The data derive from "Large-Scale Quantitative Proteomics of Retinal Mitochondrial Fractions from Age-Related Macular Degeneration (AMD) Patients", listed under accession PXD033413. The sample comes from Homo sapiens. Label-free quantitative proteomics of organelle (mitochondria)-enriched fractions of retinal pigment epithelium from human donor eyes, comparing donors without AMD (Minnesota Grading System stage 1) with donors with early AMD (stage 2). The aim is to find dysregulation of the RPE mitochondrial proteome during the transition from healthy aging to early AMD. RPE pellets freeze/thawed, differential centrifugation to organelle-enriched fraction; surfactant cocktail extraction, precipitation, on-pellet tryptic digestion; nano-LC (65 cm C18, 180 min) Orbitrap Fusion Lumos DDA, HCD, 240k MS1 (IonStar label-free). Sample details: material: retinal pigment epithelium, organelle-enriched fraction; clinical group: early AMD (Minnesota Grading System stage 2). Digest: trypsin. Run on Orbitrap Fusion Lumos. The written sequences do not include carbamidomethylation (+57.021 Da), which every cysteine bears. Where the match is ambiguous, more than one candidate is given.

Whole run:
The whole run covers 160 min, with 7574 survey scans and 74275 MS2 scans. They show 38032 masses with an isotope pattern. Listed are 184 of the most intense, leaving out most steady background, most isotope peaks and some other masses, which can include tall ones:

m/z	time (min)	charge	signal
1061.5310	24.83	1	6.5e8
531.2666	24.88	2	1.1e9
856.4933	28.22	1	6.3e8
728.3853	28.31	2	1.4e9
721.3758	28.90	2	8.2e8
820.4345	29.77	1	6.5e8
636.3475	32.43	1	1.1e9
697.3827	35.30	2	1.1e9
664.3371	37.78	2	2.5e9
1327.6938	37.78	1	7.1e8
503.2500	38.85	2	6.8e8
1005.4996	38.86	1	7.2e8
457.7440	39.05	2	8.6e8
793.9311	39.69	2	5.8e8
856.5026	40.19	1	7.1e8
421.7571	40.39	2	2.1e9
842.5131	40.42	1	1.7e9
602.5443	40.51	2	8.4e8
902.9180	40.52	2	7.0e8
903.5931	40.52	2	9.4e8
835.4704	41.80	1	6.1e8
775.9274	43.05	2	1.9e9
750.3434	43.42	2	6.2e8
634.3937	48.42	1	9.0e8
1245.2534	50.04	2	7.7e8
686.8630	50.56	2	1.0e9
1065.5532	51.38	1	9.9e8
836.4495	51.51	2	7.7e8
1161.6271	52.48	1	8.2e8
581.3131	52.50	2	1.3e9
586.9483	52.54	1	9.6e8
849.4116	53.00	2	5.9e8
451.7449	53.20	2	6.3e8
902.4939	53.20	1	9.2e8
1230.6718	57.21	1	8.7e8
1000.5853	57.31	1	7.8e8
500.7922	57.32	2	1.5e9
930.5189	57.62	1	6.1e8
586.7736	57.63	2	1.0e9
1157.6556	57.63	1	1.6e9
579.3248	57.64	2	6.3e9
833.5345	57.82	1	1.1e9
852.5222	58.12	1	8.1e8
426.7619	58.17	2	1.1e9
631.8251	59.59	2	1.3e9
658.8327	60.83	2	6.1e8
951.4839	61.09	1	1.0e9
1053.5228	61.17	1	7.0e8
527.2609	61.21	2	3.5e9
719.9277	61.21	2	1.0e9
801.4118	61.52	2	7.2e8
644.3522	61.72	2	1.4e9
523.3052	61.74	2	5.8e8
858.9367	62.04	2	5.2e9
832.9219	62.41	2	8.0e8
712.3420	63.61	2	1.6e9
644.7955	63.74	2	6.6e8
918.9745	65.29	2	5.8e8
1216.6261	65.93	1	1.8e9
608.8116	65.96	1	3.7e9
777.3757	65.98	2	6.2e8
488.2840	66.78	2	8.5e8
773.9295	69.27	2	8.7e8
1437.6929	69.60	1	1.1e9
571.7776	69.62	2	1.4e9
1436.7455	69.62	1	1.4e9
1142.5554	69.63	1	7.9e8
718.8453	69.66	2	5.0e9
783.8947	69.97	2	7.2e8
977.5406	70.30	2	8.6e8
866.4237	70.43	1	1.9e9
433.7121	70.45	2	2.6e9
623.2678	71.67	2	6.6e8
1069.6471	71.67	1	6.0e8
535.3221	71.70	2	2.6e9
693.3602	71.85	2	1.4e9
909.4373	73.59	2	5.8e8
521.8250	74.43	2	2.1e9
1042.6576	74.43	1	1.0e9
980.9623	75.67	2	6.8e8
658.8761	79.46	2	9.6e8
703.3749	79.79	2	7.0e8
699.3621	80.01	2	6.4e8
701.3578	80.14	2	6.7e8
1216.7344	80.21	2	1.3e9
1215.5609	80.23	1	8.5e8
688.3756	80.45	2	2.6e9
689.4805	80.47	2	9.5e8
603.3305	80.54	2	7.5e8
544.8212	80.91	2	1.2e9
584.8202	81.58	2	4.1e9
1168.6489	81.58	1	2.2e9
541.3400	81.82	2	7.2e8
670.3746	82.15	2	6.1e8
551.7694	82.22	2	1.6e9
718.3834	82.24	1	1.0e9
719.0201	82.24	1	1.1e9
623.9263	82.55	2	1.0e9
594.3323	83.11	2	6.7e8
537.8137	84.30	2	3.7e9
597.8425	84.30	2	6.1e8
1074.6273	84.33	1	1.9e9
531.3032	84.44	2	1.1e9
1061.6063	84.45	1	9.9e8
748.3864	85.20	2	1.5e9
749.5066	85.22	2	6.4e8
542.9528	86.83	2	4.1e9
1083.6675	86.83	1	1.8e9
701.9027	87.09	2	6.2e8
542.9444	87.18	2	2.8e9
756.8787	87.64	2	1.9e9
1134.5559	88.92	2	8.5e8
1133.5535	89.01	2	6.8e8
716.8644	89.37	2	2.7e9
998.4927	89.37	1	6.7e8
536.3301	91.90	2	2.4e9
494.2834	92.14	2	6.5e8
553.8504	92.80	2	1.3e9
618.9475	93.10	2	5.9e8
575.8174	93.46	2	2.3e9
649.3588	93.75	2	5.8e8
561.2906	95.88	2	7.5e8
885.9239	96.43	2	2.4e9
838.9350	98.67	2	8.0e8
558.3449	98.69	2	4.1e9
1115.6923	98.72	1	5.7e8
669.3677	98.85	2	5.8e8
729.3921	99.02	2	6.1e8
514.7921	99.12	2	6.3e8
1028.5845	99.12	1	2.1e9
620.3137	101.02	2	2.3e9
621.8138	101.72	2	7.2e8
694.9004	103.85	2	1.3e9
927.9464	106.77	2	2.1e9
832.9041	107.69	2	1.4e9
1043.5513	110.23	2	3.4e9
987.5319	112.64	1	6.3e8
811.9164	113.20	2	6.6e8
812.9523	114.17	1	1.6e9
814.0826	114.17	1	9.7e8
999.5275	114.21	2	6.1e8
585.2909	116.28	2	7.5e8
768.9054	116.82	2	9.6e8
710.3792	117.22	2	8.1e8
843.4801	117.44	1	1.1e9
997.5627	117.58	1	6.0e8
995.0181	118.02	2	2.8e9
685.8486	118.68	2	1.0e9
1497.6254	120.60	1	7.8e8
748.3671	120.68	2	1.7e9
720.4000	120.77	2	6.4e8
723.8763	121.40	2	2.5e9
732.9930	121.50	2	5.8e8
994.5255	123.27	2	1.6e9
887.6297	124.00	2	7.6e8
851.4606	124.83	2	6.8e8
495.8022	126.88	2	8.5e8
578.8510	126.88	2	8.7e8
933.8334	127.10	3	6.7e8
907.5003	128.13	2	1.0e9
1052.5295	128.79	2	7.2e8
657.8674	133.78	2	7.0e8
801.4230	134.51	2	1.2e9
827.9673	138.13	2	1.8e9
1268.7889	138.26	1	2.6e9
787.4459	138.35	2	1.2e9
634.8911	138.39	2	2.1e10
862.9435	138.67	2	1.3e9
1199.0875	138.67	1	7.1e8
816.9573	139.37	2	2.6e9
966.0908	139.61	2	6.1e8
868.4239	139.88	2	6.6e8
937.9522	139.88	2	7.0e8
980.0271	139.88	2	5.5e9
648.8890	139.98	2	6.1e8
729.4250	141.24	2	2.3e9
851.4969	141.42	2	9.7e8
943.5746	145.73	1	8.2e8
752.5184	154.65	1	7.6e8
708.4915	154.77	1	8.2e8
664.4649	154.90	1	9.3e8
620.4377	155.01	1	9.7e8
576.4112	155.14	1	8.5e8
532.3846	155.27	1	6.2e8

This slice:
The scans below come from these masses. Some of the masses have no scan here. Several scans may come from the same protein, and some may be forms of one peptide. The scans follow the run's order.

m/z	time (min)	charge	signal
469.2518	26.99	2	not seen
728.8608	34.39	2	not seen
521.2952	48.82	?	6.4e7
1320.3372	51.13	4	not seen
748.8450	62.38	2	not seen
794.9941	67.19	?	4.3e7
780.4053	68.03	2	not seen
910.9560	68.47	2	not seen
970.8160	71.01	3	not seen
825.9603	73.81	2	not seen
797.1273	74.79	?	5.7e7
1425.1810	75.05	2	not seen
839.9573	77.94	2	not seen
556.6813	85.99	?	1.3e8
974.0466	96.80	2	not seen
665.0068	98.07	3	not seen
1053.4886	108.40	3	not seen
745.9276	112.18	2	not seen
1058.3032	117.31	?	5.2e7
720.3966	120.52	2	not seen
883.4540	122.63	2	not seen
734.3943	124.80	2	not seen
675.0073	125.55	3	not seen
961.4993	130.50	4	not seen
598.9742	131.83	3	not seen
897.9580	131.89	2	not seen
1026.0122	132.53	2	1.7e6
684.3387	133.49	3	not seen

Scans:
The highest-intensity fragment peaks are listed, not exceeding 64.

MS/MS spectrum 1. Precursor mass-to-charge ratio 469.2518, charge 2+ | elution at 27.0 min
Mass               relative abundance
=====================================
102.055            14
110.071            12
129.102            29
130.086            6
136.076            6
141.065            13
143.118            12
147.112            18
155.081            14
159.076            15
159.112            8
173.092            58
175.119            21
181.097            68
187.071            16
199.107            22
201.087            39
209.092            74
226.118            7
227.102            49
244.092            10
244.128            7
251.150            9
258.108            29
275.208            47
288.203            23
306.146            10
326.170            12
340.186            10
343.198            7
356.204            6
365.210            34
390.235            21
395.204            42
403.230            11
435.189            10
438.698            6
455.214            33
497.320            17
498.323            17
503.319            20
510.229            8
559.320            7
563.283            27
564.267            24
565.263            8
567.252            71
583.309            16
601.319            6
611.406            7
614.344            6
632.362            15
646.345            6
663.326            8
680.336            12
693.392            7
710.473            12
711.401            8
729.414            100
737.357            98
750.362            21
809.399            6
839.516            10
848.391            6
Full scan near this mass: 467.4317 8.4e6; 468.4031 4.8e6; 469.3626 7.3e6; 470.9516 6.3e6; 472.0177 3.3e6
Proposed sequence: (-17.03)-QPPEIDKK
Assignment confidence: 0.99
Interpreted peaks:
m/z 102.055: imm. E
m/z 129.102: y1-H2O
m/z 130.086: y1-NH3
m/z 147.112: y1
m/z 181.097: a2
m/z 209.092: b2
m/z 275.208: y2
m/z 306.146: b3
m/z 340.186: PEI internal
m/z 356.204: y6-H2O 2+
m/z 365.210: y6 2+
m/z 390.235: y3
m/z 435.189: b4
m/z 455.214: PEID internal
m/z 503.319: y4
m/z 583.309: PEIDK internal
m/z 614.344: y5-H2O
m/z 632.362: y5
m/z 711.401: y6-H2O
m/z 729.414: y6

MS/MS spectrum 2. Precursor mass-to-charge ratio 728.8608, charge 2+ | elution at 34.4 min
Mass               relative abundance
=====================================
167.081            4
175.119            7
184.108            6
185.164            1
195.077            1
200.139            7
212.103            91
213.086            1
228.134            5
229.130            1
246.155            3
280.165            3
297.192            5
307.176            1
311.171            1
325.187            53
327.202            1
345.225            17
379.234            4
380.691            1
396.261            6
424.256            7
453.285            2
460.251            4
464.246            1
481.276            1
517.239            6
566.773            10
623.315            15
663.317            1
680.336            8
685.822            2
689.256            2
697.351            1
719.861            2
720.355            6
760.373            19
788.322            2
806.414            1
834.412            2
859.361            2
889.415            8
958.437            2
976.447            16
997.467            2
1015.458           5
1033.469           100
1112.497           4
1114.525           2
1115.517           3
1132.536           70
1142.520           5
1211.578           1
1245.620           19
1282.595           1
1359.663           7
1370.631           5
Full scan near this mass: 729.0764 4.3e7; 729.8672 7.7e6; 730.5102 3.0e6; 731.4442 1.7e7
Proposed sequence: PNIVGSEHYDVAR
Assignment confidence: 0.99
Interpreted peaks:
m/z 175.119: y1
m/z 184.108: a2
m/z 195.077: b2-NH3
m/z 200.139: NI-CO internal
m/z 212.103: b2
m/z 228.134: NI internal
m/z 229.130: y2-NH3
m/z 246.155: y2
m/z 297.192: a3
m/z 307.176: b3-H2O
m/z 325.187: b3
m/z 327.202: NIV internal
m/z 345.225: y3
m/z 380.691: y6 2+
m/z 396.261: a4
m/z 424.256: b4
m/z 453.285: a5
m/z 460.251: y4
m/z 464.246: b5-NH3
m/z 481.276: b5
m/z 517.239: y9 2+
m/z 566.773: y10 2+
m/z 623.315: y5
m/z 680.336: y12 2+
m/z 697.351: b7
m/z 719.861: p-H2O 2+
m/z 720.355: p-NH3 2+
m/z 760.373: y6
m/z 806.414: a8
m/z 834.412: b8
m/z 889.415: y7
m/z 958.437: y8-H2O
m/z 976.447: y8
m/z 997.467: b9
m/z 1015.458: y9-H2O
m/z 1033.469: y9
m/z 1112.497: b10
m/z 1114.525: y10-H2O
m/z 1115.517: y10-NH3
m/z 1132.536: y10
m/z 1211.578: b11
m/z 1245.620: y11
m/z 1282.595: b12
m/z 1359.663: y12

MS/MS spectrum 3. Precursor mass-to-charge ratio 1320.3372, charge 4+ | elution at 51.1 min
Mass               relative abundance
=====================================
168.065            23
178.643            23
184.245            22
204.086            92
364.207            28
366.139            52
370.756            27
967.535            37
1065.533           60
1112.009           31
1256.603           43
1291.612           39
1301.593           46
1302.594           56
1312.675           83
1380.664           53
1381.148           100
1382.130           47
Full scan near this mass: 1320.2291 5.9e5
Proposed sequence: unassigned

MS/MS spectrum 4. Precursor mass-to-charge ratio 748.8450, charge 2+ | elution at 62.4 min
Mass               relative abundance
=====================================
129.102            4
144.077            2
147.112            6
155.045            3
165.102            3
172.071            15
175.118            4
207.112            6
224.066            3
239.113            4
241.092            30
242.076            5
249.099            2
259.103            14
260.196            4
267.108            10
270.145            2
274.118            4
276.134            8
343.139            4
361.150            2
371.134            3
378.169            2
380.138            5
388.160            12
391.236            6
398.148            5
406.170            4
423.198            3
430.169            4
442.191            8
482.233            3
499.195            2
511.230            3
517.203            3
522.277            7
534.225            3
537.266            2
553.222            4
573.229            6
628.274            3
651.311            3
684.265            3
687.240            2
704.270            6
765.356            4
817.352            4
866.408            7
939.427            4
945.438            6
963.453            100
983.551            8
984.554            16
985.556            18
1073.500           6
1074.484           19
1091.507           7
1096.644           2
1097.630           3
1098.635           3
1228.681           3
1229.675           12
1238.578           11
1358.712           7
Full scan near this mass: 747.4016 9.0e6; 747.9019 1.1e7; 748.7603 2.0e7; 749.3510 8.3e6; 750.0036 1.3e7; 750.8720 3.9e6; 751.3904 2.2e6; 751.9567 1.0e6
Proposed sequence: NGSFQPTNEMMLK
Assignment confidence: 0.99
Interpreted peaks:
m/z 129.102: y1-H2O
m/z 144.077: a2
m/z 147.112: y1
m/z 155.045: b2-NH3
m/z 172.071: b2
m/z 241.092: b3-H2O
m/z 242.076: b3-NH3
m/z 259.103: b3
m/z 260.196: y2
m/z 276.134: FQ internal
m/z 388.160: b4-H2O
m/z 391.236: y3
m/z 406.170: b4
m/z 442.191: PTNE internal
m/z 482.233: y8 2+
m/z 517.203: b5-NH3
m/z 522.277: y4
m/z 534.225: b5
m/z 537.266: y9-H2O 2+
m/z 573.229: PTNEM internal
m/z 651.311: y5
m/z 704.270: PTNEMM internal
m/z 765.356: y6
m/z 866.408: y7
m/z 945.438: y8-H2O
m/z 963.453: y8
m/z 1073.500: y9-H2O
m/z 1074.484: y9-NH3
m/z 1091.507: y9
m/z 1238.578: y10
Probably mixed in: HEMLPASLIQAQR (2+), giving y1 175.118, b2 267.108, b3 398.148, b4 511.230, y9 983.551, y10 1096.644

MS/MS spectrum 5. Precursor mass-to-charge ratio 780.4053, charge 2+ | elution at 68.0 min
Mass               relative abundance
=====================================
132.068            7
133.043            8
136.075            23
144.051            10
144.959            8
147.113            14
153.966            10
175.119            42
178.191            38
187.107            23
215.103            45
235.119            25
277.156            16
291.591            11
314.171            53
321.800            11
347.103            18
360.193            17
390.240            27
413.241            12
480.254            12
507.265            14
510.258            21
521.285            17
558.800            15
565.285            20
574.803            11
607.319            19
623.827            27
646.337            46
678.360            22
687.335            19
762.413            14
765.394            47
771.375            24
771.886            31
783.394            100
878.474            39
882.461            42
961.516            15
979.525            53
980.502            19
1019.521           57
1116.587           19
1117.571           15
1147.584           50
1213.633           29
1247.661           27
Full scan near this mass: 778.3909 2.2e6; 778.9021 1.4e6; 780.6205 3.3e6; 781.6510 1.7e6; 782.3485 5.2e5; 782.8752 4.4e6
Proposed sequence: DVVVQHVHFD(-18.01)GLGR
Assignment confidence: 0.85
Interpreted peaks:
m/z 175.119: y1
m/z 187.107: a2
m/z 215.103: b2
m/z 314.171: b3
m/z 413.241: b4
m/z 510.258: y9 2+
m/z 565.285: y10-H2O 2+
m/z 623.827: y11 2+
m/z 646.337: y6
m/z 678.360: b6
m/z 783.394: y7
m/z 882.461: y8
m/z 1019.521: y9
m/z 1147.584: y10

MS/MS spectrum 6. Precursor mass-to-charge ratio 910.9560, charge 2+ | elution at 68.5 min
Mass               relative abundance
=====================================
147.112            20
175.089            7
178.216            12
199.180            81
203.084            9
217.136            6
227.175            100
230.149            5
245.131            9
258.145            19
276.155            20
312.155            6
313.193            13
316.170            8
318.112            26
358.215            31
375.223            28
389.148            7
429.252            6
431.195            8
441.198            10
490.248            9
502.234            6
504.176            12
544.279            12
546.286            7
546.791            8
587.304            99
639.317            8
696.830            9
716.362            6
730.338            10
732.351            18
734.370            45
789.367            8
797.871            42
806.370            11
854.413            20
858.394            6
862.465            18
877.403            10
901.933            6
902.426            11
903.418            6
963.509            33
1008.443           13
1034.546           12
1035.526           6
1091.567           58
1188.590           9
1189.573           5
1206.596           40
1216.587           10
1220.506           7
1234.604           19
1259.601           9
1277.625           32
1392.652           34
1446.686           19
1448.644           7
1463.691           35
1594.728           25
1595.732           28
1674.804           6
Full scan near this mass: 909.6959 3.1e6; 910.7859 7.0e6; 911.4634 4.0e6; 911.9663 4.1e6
Proposed sequence: ILMADADGATKFPDVEK
Assignment confidence: 0.99
Interpreted peaks:
m/z 147.112: y1
m/z 175.089: MA-CO internal
m/z 199.180: a2
m/z 203.084: MA internal
m/z 217.136: LM-CO internal
m/z 227.175: b2
m/z 230.149: TK internal
m/z 245.131: LM internal
m/z 258.145: y2-H2O
m/z 276.155: y2
m/z 312.155: PDV internal
m/z 316.170: LMA internal
m/z 318.112: MAD internal
m/z 358.215: b3
m/z 375.223: y3
m/z 389.148: MADA internal
m/z 429.252: b4
m/z 431.195: LMAD internal
m/z 441.198: PDVE internal
m/z 490.248: y4
m/z 544.279: b5
m/z 546.286: y10 2+
m/z 546.791: y10 2+ isotope
m/z 587.304: y5
m/z 639.317: y12 2+
m/z 696.830: y13 2+
m/z 716.362: y6-H2O
m/z 730.338: b7
m/z 732.351: y14 2+
m/z 734.370: y6
m/z 789.367: y15-NH3 2+
m/z 797.871: y15 2+
m/z 854.413: y16 2+
m/z 858.394: b9
m/z 862.465: y7
m/z 963.509: y8
m/z 1034.546: y9
m/z 1091.567: y10
m/z 1188.590: y11-H2O
m/z 1189.573: y11-NH3
m/z 1206.596: y11
m/z 1216.587: b12-H2O
m/z 1234.604: b12
m/z 1277.625: y12
m/z 1392.652: y13
m/z 1446.686: b14
m/z 1463.691: y14
m/z 1594.728: y15
m/z 1595.732: y15 isotope
m/z 1674.804: b16

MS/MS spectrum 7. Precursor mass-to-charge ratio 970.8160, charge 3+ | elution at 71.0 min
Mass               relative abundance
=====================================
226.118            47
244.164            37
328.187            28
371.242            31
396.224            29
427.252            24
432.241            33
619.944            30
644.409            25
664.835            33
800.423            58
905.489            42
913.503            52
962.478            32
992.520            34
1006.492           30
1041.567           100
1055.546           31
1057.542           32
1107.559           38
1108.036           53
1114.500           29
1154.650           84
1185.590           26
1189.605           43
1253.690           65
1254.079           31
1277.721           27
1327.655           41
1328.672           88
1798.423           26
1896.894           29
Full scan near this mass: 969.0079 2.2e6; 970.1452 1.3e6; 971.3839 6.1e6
Proposed sequence: EFKEYTESSPSEDKVIQLDTNVPVR
Assignment confidence: 0.90
Interpreted peaks:
m/z 371.242: y3
m/z 800.423: y7
m/z 905.489: y16 2+
m/z 913.503: y8
m/z 992.520: y18 2+
m/z 1041.567: y9
m/z 1107.559: y20 2+
m/z 1154.650: y10

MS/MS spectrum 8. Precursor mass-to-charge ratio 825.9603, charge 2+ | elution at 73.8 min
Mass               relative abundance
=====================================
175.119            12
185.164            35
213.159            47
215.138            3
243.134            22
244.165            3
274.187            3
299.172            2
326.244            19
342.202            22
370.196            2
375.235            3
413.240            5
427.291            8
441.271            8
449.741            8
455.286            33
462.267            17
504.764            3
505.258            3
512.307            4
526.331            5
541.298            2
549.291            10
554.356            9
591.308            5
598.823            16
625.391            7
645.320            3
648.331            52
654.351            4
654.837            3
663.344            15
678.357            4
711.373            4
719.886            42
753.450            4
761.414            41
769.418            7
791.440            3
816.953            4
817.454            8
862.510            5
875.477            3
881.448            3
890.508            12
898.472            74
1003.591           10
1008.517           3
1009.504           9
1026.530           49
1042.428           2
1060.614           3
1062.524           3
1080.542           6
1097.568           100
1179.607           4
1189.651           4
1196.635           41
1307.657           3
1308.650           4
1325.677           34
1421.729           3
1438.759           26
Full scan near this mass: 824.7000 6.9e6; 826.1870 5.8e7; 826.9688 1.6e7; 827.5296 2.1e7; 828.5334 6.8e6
Proposed sequence: LVLEVAQHLGESTVR
Assignment confidence: 0.99
Interpreted peaks:
m/z 175.119: y1
m/z 185.164: a2
m/z 213.159: b2
m/z 215.138: LE-CO internal
m/z 243.134: LE internal
m/z 274.187: y2
m/z 299.172: VAQ internal
m/z 326.244: b3
m/z 342.202: VLE internal
m/z 375.235: y3
m/z 413.240: LEVA internal
m/z 427.291: a4
m/z 441.271: VLEV internal
m/z 449.741: y8 2+
m/z 455.286: b4
m/z 462.267: y4
m/z 504.764: y9-H2O 2+
m/z 505.258: y9-NH3 2+
m/z 549.291: y10 2+
m/z 554.356: b5
m/z 591.308: y5
m/z 598.823: y11 2+
m/z 625.391: b6
m/z 648.331: y6
m/z 663.344: y12 2+
m/z 711.373: y13-NH3 2+
m/z 719.886: y13 2+
m/z 753.450: b7
m/z 761.414: y7
m/z 769.418: y14 2+
m/z 816.953: p-H2O 2+
m/z 817.454: p-NH3 2+
m/z 862.510: a8
m/z 881.448: y8-NH3
m/z 890.508: b8
m/z 898.472: y8
m/z 1003.591: b9
m/z 1008.517: y9-H2O
m/z 1009.504: y9-NH3
m/z 1026.530: y9
m/z 1060.614: b10
m/z 1080.542: y10-NH3
m/z 1097.568: y10
m/z 1179.607: y11-NH3
m/z 1189.651: b11
m/z 1196.635: y11
m/z 1307.657: y12-H2O
m/z 1308.650: y12-NH3
m/z 1325.677: y12
m/z 1421.729: y13-NH3
m/z 1438.759: y13

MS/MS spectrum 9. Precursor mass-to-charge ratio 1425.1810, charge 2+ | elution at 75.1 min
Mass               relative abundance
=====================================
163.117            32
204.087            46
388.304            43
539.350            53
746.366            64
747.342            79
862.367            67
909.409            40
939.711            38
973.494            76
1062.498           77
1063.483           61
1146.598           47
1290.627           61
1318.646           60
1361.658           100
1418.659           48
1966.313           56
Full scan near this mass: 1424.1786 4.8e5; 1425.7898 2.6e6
Proposed sequence: SGKGDSTLQVSSGLNENLTVN(+0.98)GGGWNEK
Assignment confidence: 0.60
Interpreted peaks:
m/z 746.366: b8
m/z 747.342: y7
m/z 862.367: y8
m/z 973.494: b10
m/z 1062.498: y10
m/z 1418.659: y13

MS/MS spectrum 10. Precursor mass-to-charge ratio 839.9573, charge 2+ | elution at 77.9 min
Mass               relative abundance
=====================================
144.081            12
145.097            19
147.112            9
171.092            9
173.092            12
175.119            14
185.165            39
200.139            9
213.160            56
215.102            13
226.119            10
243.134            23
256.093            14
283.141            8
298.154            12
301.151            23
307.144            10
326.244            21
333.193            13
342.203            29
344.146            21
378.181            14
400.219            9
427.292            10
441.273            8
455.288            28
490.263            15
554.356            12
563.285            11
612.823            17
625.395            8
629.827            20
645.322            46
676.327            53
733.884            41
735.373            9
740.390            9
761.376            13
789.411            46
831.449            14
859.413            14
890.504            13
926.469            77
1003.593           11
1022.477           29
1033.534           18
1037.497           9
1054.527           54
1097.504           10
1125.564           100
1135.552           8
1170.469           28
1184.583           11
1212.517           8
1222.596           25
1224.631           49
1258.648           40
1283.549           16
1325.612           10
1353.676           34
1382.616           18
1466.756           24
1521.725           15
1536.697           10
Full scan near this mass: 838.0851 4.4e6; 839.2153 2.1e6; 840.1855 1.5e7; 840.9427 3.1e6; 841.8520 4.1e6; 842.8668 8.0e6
Relative to scan 8, the neutral mass is about 27.99 Da heavier. Recurring here: that scan's b2, b3, b4, b5, b6, b8, b9 and y1. Shifted by that mass: that scan's y4 to 490.263, y6 to 676.327, y7 to 789.411, y8 to 926.469, y9 to 1054.527.
Proposed sequence: LVLEVAQHLGES(+27.99)TVR
Assignment confidence: 0.60
Alternative assignments: LVLEVAQHLGEST(+27.99)VR 0.25
The fragments leave the site open.
Interpreted peaks (best match):
m/z 175.119: y1
m/z 185.165: a2
m/z 213.160: b2
m/z 243.134: LE internal
m/z 326.244: b3
m/z 342.203: VLE internal
m/z 427.292: a4
m/z 441.273: VLEV internal
m/z 455.288: b4
m/z 490.263: y4
m/z 554.356: b5
m/z 563.285: y10 2+
m/z 612.823: y11 2+
m/z 625.395: b6
m/z 676.327: y6
m/z 733.884: y13 2+
m/z 789.411: y7
m/z 831.449: p-NH3 2+
m/z 890.504: b8
m/z 926.469: y8
m/z 1003.593: b9
m/z 1037.497: y9-NH3
m/z 1054.527: y9
m/z 1125.564: y10
m/z 1224.631: y11
m/z 1353.676: y12
m/z 1466.756: y13

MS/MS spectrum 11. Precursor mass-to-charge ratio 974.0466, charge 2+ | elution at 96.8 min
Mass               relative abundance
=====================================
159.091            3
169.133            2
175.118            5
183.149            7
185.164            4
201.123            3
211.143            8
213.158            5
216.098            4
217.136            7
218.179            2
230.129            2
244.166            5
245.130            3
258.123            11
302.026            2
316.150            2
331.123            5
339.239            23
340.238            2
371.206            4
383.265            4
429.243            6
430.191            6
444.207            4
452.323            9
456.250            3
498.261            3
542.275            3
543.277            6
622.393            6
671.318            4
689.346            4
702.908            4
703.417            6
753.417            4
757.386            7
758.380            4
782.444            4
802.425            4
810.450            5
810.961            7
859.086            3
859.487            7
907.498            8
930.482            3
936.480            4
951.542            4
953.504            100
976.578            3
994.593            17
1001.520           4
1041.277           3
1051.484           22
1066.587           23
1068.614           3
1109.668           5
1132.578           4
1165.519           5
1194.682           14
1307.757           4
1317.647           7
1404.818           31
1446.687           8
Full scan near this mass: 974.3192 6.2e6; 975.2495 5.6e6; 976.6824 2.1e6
Proposed sequence: VLDSGAPIKIPVGPET(+27.99)LGR
Assignment confidence: 0.80
Interpreted peaks:
m/z 175.118: y1
m/z 183.149: PI-CO internal
m/z 185.164: a2
m/z 211.143: PI internal
m/z 213.158: b2
m/z 216.098: SGA internal
m/z 316.150: LDS internal
m/z 331.123: DSGA internal
m/z 339.239: PIK internal
m/z 452.323: PIKI internal
m/z 456.250: y4-H2O
m/z 543.277: b6
m/z 702.908: y13 2+
m/z 753.417: b8
m/z 757.386: y7
m/z 810.450: y16 2+
m/z 936.480: y9-NH3
m/z 953.504: y9
m/z 976.578: b10-H2O
m/z 994.593: b10
m/z 1066.587: y10
m/z 1194.682: y11
m/z 1307.757: y12
m/z 1404.818: y13

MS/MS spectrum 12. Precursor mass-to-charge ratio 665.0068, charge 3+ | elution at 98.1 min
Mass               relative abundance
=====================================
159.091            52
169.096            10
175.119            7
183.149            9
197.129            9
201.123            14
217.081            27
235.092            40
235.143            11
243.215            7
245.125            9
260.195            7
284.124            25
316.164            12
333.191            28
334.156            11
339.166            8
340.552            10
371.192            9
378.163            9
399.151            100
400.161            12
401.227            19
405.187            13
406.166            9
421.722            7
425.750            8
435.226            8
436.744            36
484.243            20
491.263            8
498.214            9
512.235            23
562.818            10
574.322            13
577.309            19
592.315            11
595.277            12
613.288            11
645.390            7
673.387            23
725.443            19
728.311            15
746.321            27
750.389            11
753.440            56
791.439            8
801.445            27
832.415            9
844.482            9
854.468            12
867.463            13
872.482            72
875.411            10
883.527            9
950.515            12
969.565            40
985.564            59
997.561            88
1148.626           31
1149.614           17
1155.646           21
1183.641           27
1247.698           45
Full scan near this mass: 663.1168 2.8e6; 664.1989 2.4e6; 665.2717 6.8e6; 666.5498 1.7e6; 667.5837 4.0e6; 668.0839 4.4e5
Proposed sequence: KGSITSVQAIYVPADDLTD
Assignment confidence: 0.90
Interpreted peaks:
m/z 169.096: b2-NH3
m/z 217.081: y2-H2O
m/z 235.092: y2
m/z 235.143: b5-H2O 2+
m/z 284.124: PAD internal
m/z 399.151: PADD internal
m/z 401.227: b8 2+
m/z 436.744: b9 2+
m/z 512.235: PADDL internal
m/z 574.322: b6
m/z 645.390: a7
m/z 673.387: b7
m/z 728.311: y7-H2O
m/z 746.321: y7
m/z 801.445: b8
m/z 844.482: a9
m/z 854.468: b9-H2O
m/z 872.482: b9
m/z 985.564: b10
m/z 1148.626: b11
m/z 1247.698: b12

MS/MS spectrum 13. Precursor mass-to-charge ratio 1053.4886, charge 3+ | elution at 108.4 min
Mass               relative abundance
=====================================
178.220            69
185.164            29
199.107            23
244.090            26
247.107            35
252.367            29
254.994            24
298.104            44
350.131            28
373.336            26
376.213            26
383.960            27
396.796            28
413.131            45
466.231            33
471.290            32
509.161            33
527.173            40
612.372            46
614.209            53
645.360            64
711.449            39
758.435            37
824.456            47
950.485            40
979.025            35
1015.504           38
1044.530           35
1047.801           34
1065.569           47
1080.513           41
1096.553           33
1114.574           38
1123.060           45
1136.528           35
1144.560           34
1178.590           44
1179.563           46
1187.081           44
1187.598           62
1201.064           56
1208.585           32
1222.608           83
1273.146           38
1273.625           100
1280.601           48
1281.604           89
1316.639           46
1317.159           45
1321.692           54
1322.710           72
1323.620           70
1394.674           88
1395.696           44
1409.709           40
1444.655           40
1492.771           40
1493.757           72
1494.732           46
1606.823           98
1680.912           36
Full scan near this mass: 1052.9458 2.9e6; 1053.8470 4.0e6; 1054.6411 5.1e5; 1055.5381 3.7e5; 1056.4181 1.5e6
Proposed sequence: (-17.03)-QGEDNSTAQDTEELEKEIREDLPVNTSK
Assignment confidence: 0.90
Interpreted peaks:
m/z 298.104: b3
m/z 413.131: b4
m/z 509.161: b5-H2O
m/z 527.173: b5
m/z 614.209: b6
m/z 645.360: y6
m/z 758.435: y7
m/z 1047.801: p-NH3 3+
m/z 1065.569: y18 2+
m/z 1123.060: y19 2+
m/z 1178.590: y20-NH3 2+
m/z 1187.081: y20 2+
m/z 1222.608: y21 2+
m/z 1273.146: y22 2+
m/z 1316.639: y23 2+

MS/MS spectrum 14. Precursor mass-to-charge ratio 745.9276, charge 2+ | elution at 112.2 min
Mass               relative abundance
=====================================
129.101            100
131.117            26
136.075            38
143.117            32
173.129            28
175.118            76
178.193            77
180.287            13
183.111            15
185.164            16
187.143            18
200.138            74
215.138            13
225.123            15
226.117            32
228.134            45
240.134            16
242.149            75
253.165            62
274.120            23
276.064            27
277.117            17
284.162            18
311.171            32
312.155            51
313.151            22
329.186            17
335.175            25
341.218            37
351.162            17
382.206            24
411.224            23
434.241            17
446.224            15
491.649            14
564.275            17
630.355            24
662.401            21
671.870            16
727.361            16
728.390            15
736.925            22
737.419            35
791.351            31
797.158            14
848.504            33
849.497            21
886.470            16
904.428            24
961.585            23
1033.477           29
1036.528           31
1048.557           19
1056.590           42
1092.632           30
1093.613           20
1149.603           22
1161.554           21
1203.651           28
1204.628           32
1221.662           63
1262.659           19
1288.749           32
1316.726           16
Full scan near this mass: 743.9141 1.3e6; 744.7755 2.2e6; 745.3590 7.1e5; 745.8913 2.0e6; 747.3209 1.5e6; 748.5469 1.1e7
Proposed sequence: LREMLSVGLGFLR
Assignment confidence: 0.99
Interpreted peaks:
m/z 175.118: y1
m/z 228.134: GLG internal
m/z 253.165: b2-NH3
m/z 382.206: b3-NH3
m/z 662.401: y6
m/z 736.925: p-H2O 2+
m/z 737.419: p-NH3 2+
m/z 848.504: y8
m/z 886.470: b8
m/z 961.585: y9
m/z 1056.590: b10
m/z 1092.632: y10
m/z 1203.651: b11
m/z 1204.628: y11-NH3
m/z 1221.662: y11
m/z 1288.749: a12
m/z 1316.726: b12

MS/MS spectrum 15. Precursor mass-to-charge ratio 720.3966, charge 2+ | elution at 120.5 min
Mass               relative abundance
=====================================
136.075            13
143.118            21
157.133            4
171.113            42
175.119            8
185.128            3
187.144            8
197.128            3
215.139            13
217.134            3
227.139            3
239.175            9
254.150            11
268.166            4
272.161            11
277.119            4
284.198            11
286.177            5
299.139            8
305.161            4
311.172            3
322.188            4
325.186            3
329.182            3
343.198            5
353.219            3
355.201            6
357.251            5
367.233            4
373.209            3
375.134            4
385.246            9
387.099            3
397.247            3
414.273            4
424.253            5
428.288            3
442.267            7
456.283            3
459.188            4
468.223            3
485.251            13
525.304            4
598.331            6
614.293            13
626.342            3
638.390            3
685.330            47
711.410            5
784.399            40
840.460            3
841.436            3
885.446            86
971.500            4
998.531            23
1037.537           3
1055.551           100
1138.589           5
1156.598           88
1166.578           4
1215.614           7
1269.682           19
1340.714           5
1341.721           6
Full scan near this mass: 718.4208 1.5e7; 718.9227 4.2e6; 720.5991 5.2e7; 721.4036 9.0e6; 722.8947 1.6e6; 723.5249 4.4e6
Proposed sequence: VALTGLTVAEYFR
Assignment confidence: 0.99
Interpreted peaks:
m/z 136.075: imm. Y
m/z 143.118: a2
m/z 157.133: AL-CO internal
m/z 171.113: b2
m/z 175.119: y1
m/z 185.128: AL internal
m/z 187.144: LT-CO internal
m/z 197.128: LT-H2O internal
m/z 215.139: LT internal
m/z 254.150: LTG-H2O internal
m/z 268.166: ALT-H2O internal
m/z 272.161: LTG internal
m/z 284.198: b3
m/z 286.177: ALT internal
m/z 305.161: y2-NH3
m/z 322.188: y2
m/z 343.198: ALTG internal
m/z 357.251: a4
m/z 367.233: b4-H2O
m/z 373.209: TGLT internal
m/z 385.246: b4
m/z 414.273: a5
m/z 424.253: b5-H2O
m/z 442.267: b5
m/z 468.223: y3-NH3
m/z 485.251: y3
m/z 614.293: y4
m/z 626.342: y11-H2O 2+
m/z 638.390: b7-H2O
m/z 685.330: y5
m/z 784.399: y6
m/z 885.446: y7
m/z 998.531: y8
m/z 1037.537: y9-H2O
m/z 1055.551: y9
m/z 1138.589: y10-H2O
m/z 1156.598: y10
m/z 1269.682: y11
m/z 1340.714: y12
m/z 1341.721: y12 isotope
Probably mixed in: YYECDVLPFMEIGSVAHK (3+), giving y6 598.331, y7 711.410, y8 840.460, y9 971.500, y11 1215.614

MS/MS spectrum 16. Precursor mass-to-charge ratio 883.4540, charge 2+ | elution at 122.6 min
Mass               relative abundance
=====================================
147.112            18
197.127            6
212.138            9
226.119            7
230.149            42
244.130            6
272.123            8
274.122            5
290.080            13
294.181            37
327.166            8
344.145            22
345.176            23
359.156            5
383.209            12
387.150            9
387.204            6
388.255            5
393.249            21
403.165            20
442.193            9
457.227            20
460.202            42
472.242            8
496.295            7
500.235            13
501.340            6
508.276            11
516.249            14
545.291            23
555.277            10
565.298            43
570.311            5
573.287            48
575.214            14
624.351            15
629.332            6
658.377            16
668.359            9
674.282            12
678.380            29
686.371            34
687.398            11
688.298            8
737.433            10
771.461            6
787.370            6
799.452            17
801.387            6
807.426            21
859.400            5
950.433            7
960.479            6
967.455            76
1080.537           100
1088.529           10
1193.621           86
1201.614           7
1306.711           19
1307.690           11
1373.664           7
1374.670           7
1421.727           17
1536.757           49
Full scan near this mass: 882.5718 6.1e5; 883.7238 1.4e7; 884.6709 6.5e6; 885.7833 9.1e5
Proposed sequence: TKDDIIICEIGDVFK
Assignment confidence: 0.99
Interpreted peaks:
m/z 147.112: y1
m/z 212.138: b2-H2O
m/z 230.149: b2
m/z 244.130: KD internal
m/z 272.123: GDV internal
m/z 274.122: IC internal
m/z 290.080: CE internal
m/z 294.181: y2
m/z 327.166: b3-H2O
m/z 344.145: DDI internal
m/z 345.176: b3
m/z 359.156: KDD internal
m/z 387.204: IIC internal
m/z 393.249: y3
m/z 403.165: ICE internal
m/z 442.193: b4-H2O
m/z 457.227: DDII internal
m/z 460.202: b4
m/z 472.242: KDDI internal
m/z 508.276: y4
m/z 516.249: IICE internal
m/z 545.291: a5
m/z 555.277: b5-H2O
m/z 565.298: y5
m/z 573.287: b5
m/z 658.377: a6
m/z 668.359: b6-H2O
m/z 678.380: y6
m/z 686.371: b6
m/z 771.461: a7
m/z 799.452: b7
m/z 807.426: y7
m/z 950.433: y8-NH3
m/z 967.455: y8
m/z 1080.537: y9
m/z 1088.529: b9
m/z 1193.621: y10
m/z 1201.614: b10
m/z 1306.711: y11
m/z 1373.664: b12
m/z 1374.670: b12 isotope
m/z 1421.727: y12
m/z 1536.757: y13

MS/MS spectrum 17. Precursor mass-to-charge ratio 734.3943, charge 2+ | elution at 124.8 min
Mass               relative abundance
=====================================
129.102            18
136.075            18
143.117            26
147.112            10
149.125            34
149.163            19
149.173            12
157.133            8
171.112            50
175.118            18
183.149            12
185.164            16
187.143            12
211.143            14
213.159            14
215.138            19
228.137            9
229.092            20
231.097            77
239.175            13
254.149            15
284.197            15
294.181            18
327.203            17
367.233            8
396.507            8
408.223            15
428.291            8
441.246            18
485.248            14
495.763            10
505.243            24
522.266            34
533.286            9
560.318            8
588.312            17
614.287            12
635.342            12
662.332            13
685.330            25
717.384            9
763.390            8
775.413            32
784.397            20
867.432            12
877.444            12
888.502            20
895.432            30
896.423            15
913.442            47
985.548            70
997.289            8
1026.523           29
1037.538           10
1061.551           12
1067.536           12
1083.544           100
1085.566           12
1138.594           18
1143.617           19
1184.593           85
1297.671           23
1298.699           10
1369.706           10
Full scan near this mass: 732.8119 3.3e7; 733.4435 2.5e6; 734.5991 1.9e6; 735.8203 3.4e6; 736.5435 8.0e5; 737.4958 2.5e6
Compared with scan 15, the neutral mass is about 28.00 Da heavier. The peaks in common include that scan's b2, b3, y1, y3, y4, y5 and y6. Moved by the same mass: scan 15's y7 to 913.442, y8 to 1026.523, y9 to 1083.544, y10 to 1184.593, y11 to 1297.671.
Proposed sequence: VALTGLT(+27.99)VAEYFR
Assignment confidence: 0.90
Interpreted peaks:
m/z 136.075: imm. Y
m/z 143.117: a2
m/z 171.112: b2
m/z 175.118: y1
m/z 284.197: b3
m/z 367.233: b4-H2O
m/z 485.248: y3
m/z 614.287: y4
m/z 685.330: y5
m/z 784.397: y6
m/z 895.432: y7-H2O
m/z 896.423: y7-NH3
m/z 913.442: y7
m/z 1026.523: y8
m/z 1083.544: y9
m/z 1184.593: y10
m/z 1297.671: y11

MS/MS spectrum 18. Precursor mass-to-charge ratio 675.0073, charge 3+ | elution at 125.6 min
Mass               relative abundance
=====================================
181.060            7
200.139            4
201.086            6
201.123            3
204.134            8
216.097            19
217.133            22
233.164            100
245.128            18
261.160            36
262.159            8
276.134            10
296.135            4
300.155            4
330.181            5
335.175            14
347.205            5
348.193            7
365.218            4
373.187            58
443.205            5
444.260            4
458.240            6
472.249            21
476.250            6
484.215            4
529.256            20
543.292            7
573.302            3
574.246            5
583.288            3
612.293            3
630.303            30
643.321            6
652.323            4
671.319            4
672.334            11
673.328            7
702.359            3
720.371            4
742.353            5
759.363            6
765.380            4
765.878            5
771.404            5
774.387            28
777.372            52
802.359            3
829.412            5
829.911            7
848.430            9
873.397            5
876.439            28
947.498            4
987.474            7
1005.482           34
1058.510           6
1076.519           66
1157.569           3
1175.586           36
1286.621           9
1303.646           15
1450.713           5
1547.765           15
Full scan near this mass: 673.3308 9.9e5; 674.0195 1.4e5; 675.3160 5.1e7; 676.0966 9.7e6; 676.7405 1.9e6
Proposed sequence: FLSQPFQVAEVFTGHMGK
Assignment confidence: 0.99
Interpreted peaks:
m/z 201.086: AE internal
m/z 201.123: LS internal
m/z 204.134: y2
m/z 216.097: SQ internal
m/z 217.133: PF-CO internal
m/z 233.164: a2
m/z 245.128: PF internal
m/z 261.160: b2
m/z 276.134: FQ internal
m/z 296.135: TGH internal
m/z 300.155: VAE internal
m/z 330.181: b3-H2O
m/z 335.175: y3
m/z 348.193: b3
m/z 373.187: QPF internal
m/z 443.205: FTGH internal
m/z 458.240: b4-H2O
m/z 476.250: b4
m/z 529.256: y5
m/z 543.292: PFQVA internal
m/z 573.302: b5
m/z 612.293: y6-H2O
m/z 630.303: y6
m/z 643.321: y12-H2O 2+
m/z 652.323: y12 2+
m/z 672.334: PFQVAE internal
m/z 702.359: b6-H2O
m/z 720.371: b6
m/z 759.363: y7-H2O
m/z 765.380: y14-H2O 2+
m/z 765.878: y14-NH3 2+
m/z 774.387: y14 2+
m/z 777.372: y7
m/z 829.412: y15-H2O 2+
m/z 829.911: y15-H2O 2+ isotope
m/z 848.430: b7
m/z 876.439: y8
m/z 947.498: b8
m/z 987.474: y9-H2O
m/z 1005.482: y9
m/z 1058.510: y10-H2O
m/z 1076.519: y10
m/z 1157.569: y11-H2O
m/z 1175.586: y11
m/z 1286.621: y12-NH3
m/z 1303.646: y12
m/z 1450.713: y13
m/z 1547.765: y14

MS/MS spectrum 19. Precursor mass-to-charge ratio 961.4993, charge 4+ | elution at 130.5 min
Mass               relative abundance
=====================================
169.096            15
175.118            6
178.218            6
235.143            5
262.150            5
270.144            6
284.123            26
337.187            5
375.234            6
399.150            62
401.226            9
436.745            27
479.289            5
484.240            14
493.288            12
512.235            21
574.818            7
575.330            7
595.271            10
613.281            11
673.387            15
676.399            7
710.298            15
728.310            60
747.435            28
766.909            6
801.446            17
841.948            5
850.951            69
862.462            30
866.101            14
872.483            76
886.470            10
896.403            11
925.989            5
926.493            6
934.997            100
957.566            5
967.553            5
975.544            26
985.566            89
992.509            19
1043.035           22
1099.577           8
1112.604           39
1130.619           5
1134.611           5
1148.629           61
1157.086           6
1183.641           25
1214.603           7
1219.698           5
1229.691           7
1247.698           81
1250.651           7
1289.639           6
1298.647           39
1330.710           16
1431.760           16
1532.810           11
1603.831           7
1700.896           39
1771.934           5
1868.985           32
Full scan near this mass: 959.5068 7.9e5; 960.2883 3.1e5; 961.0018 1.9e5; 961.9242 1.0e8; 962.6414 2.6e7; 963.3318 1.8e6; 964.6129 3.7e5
Compared with scan 12, this peptide measures about 1849.97 Da heavier. The peaks in common include scan 12's b7, b8, b8 2+, b9, b9 2+, b10, b11 and b12.
Proposed sequence: KGSITSVQAIYVPADDLTDPAPATTFAHLDATTVLSR
Assignment confidence: 0.99
Interpreted peaks:
m/z 169.096: b2-NH3
m/z 175.118: y1
m/z 235.143: b5-H2O 2+
m/z 262.150: y2
m/z 270.144: PAT internal
m/z 284.123: PAD internal
m/z 337.187: PAPA internal
m/z 375.234: y3
m/z 399.150: PADD internal
m/z 401.226: b8 2+
m/z 436.745: b9 2+
m/z 493.288: b10 2+
m/z 512.235: PADDL internal
m/z 574.818: b11 2+
m/z 613.281: PADDLT internal
m/z 673.387: b7
m/z 676.399: y6
m/z 747.435: y7
m/z 766.909: y14 2+
m/z 801.446: b8
m/z 841.948: y16-H2O 2+
m/z 850.951: y16 2+
m/z 862.462: y8
m/z 866.101: y25 3+
m/z 872.483: b9
m/z 886.470: y17 2+
m/z 925.989: y18-H2O 2+
m/z 926.493: y18-H2O 2+ isotope
m/z 934.997: y18 2+
m/z 957.566: a10
m/z 967.553: b10-H2O
m/z 975.544: y9
m/z 985.566: b10
m/z 992.509: y19 2+
m/z 1043.035: y20 2+
m/z 1099.577: y21 2+
m/z 1112.604: y10
m/z 1130.619: b11-H2O
m/z 1148.629: b11
m/z 1157.086: y22 2+
m/z 1183.641: y11
m/z 1214.603: y23 2+
m/z 1219.698: a12
m/z 1229.691: b12-H2O
m/z 1247.698: b12
m/z 1289.639: y25-H2O 2+
m/z 1298.647: y25 2+
m/z 1330.710: y12
m/z 1431.760: y13
m/z 1532.810: y14
m/z 1603.831: y15
m/z 1700.896: y16
m/z 1771.934: y17
m/z 1868.985: y18

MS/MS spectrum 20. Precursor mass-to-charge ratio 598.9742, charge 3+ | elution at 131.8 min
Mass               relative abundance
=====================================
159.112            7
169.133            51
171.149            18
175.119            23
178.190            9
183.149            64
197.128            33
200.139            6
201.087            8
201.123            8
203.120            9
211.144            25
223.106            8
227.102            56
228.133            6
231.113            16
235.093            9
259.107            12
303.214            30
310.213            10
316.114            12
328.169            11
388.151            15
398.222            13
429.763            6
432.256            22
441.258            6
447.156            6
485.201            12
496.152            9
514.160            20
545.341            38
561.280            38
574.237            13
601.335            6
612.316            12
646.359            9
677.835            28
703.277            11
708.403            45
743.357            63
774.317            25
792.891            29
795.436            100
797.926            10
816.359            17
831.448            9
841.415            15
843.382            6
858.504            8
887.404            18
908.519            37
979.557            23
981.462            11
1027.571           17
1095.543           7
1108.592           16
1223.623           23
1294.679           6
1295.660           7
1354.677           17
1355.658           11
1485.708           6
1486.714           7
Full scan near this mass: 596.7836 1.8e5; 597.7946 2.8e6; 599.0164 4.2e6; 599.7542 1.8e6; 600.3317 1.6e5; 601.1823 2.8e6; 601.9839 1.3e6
Proposed sequence: LPVMMDEALSYLEKR
Assignment confidence: 0.99
Interpreted peaks:
m/z 169.133: PV-CO internal
m/z 175.119: y1
m/z 183.149: a2
m/z 197.128: PV internal
m/z 201.087: EA internal
m/z 201.123: LS internal
m/z 211.144: b2
m/z 303.214: y2
m/z 310.213: b3
m/z 316.114: DEA internal
m/z 328.169: PVM internal
m/z 398.222: y6 2+
m/z 432.256: y3
m/z 441.258: b4
m/z 447.156: MDEA internal
m/z 545.341: y4
m/z 561.280: y14 3+
m/z 574.237: PVMMD internal
m/z 612.316: y10 2+
m/z 677.835: y11 2+
m/z 703.277: PVMMDE internal
m/z 708.403: y5
m/z 743.357: y12 2+
m/z 792.891: y13 2+
m/z 795.436: y6
m/z 816.359: b7
m/z 841.415: y14 2+
m/z 887.404: b8
m/z 908.519: y7
m/z 979.557: y8
m/z 1108.592: y9
m/z 1223.623: y10
m/z 1354.677: y11
m/z 1485.708: y12
m/z 1486.714: y12 isotope

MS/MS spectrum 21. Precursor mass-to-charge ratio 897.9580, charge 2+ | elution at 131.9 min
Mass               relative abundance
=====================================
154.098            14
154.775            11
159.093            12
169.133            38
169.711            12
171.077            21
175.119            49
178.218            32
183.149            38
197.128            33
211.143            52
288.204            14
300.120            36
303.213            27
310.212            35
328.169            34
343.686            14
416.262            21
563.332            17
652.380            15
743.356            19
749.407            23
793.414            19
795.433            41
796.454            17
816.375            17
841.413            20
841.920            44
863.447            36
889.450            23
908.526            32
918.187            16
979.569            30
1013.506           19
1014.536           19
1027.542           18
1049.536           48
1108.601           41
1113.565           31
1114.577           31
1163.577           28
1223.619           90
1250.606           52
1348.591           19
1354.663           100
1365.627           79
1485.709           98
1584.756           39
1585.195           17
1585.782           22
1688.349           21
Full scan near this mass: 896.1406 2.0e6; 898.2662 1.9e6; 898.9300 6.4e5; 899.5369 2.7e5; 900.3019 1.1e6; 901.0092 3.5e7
Same neutral mass as scan 20, in a different charge state and at about the same time. Recurring here: scan 20's y7, y8, y9, y10, y11, y12, y12 2+ and y14 2+.
Proposed sequence: LPVMMDEALSYLEKR
Assignment confidence: 0.99
Interpreted peaks:
m/z 169.133: PV-CO internal
m/z 175.119: y1
m/z 183.149: a2
m/z 197.128: PV internal
m/z 211.143: b2
m/z 303.213: y2
m/z 310.212: b3
m/z 328.169: PVM internal
m/z 743.356: y12 2+
m/z 795.433: y6
m/z 816.375: b7
m/z 841.413: y14 2+
m/z 889.450: p-NH3 2+
m/z 908.526: y7
m/z 979.569: y8
m/z 1108.601: y9
m/z 1223.619: y10
m/z 1354.663: y11
m/z 1485.709: y12
m/z 1584.756: y13

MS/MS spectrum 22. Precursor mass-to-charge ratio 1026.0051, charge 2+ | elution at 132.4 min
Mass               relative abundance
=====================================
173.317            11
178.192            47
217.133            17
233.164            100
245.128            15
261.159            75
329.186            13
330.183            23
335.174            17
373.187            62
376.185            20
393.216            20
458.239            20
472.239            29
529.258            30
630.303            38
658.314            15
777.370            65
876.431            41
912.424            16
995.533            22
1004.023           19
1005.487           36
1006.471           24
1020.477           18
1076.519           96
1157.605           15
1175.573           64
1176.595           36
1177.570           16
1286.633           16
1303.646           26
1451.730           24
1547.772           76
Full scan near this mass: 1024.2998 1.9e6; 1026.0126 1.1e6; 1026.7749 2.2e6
Compared with scan 18, the neutral mass is about 28.00 Da heavier. The peaks in common include that scan's y3, y5, y6, y7, y9, y10, y12 and y14. Moved by the same mass: scan 18's b3 to 376.185, b7 to 876.431.
Proposed sequence: FLS(+27.99)QPFQVAEVFTGHMGK
Assignment confidence: 0.85
Interpreted peaks:
m/z 217.133: PF-CO internal
m/z 233.164: a2
m/z 245.128: PF internal
m/z 261.159: b2
m/z 335.174: y3
m/z 373.187: QPF internal
m/z 376.185: b3
m/z 472.239: y4
m/z 529.258: y5
m/z 630.303: y6
m/z 777.370: y7
m/z 876.431: b7
m/z 1005.487: y9
m/z 1076.519: y10
m/z 1175.573: b10
m/z 1286.633: y12-NH3
m/z 1303.646: y12
m/z 1547.772: y14

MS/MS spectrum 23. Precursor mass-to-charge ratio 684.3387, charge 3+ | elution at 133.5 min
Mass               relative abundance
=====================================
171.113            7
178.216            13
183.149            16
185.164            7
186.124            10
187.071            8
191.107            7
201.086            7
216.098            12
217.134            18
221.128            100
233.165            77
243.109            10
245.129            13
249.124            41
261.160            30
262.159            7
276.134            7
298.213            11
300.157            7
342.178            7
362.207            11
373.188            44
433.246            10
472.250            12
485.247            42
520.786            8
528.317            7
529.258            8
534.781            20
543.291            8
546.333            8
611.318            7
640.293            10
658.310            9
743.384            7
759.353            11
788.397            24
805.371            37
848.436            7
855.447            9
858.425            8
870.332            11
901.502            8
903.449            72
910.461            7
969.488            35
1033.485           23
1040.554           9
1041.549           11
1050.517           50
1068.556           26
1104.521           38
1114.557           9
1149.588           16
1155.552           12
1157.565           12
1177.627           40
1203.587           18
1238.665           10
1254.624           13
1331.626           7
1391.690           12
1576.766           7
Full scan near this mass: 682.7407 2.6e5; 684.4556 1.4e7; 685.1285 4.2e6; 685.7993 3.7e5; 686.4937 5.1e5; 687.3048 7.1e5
Against scan 18, the neutral mass is about 27.99 Da heavier. Recurring here: that scan's b2, b7 and y5. Shifted by that mass: scan 18's y6 to 658.310, y7 to 805.371, y9 to 1033.485, y10 to 1104.521, y11 to 1203.587.
Proposed sequence: FLSQPFQVAEVFT(+27.99)GHMGK
Assignment confidence: 0.90
Interpreted peaks:
m/z 186.124: y2-H2O
m/z 233.165: a2
m/z 261.160: b2
m/z 300.157: VAE internal
m/z 373.188: QPF internal
m/z 529.258: y5
m/z 640.293: y6-H2O
m/z 658.310: y6
m/z 788.397: y14 2+
m/z 805.371: y7
m/z 848.436: b7
m/z 1033.485: y9
m/z 1104.521: y10
m/z 1203.587: y11

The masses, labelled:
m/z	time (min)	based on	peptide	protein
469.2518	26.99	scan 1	(-17.03)-QPPEIDKK	MTDH
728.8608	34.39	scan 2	PNIVGSEHYDVAR	ATP5F1B
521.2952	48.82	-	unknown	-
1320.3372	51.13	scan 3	unknown	-
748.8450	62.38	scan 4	NGSFQPTNEMMLK	ACBD5
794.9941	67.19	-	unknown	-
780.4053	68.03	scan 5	DVVVQHVHFD(-18.01)GLGR	SAMM50
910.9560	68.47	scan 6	ILMADADGATKFPDVEK	ALG5
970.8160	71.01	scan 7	EFKEYTESSPSEDKVIQLDTNVPVR	VPS13A
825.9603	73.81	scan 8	LVLEVAQHLGESTVR	ATP5F1B
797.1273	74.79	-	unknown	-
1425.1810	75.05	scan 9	SGKGDSTLQVSSGLNENLTVN(+0.98)GGGWNEK (uncertain)	MTDH, if the peptide is right
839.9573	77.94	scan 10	LVLEVAQHLGES(+27.99)TVR (site uncertain)	ATP5F1B
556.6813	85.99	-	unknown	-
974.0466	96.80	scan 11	VLDSGAPIKIPVGPET(+27.99)LGR (uncertain)	ATP5F1B, if the peptide is right
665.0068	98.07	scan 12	KGSITSVQAIYVPADDLTD	ATP5F1B
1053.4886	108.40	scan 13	(-17.03)-QGEDNSTAQDTEELEKEIREDLPVNTSK	MTDH
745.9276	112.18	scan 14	LREMLSVGLGFLR	MTDH
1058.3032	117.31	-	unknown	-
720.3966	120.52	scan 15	VALTGLTVAEYFR	ATP5F1B
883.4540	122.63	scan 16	TKDDIIICEIGDVFK	SAMM50
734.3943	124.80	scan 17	VALTGLT(+27.99)VAEYFR	ATP5F1B
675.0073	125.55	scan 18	FLSQPFQVAEVFTGHMGK	ATP5F1B
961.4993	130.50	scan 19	KGSITSVQAIYVPADDLTDPAPATTFAHLDATTVLSR	ATP5F1B
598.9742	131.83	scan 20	LPVMMDEALSYLEKR	ALG5
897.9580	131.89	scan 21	LPVMMDEALSYLEKR	ALG5
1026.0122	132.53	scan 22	FLS(+27.99)QPFQVAEVFTGHMGK	ATP5F1B
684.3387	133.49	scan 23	FLSQPFQVAEVFT(+27.99)GHMGK	ATP5F1B

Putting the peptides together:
- Scans 1, 13 and 14: 3 peptides of Protein LYRIC (MTDH, Q86UE4). These scans cover residues 21-33, 151-158 and 452-479 of its 582 residues. Scan 9 may belong here too.
- Scans 2, 8, 10, 12, 15, 17, 18, 19, 22 and 23: 6 peptides of ATP synthase F(1) complex subunit beta, mitochondrial (ATP5F1B, P06576). These scans cover residues 95-109, 282-294, 351-387, 410-422 and 463-480 of its 529 residues. Scan 11 may belong here too.
- Scans 5 and 16: 2 peptides of Sorting and assembly machinery component 50 homolog (SAMM50, Q9Y512). These scans cover residues 44-72 of its 469 residues.
- Scans 6, 20 and 21: 2 peptides of Dolichyl-phosphate beta-glucosyltransferase (ALG5, Q9Y673). These scans cover residues 80-94 and 159-175 of its 324 residues.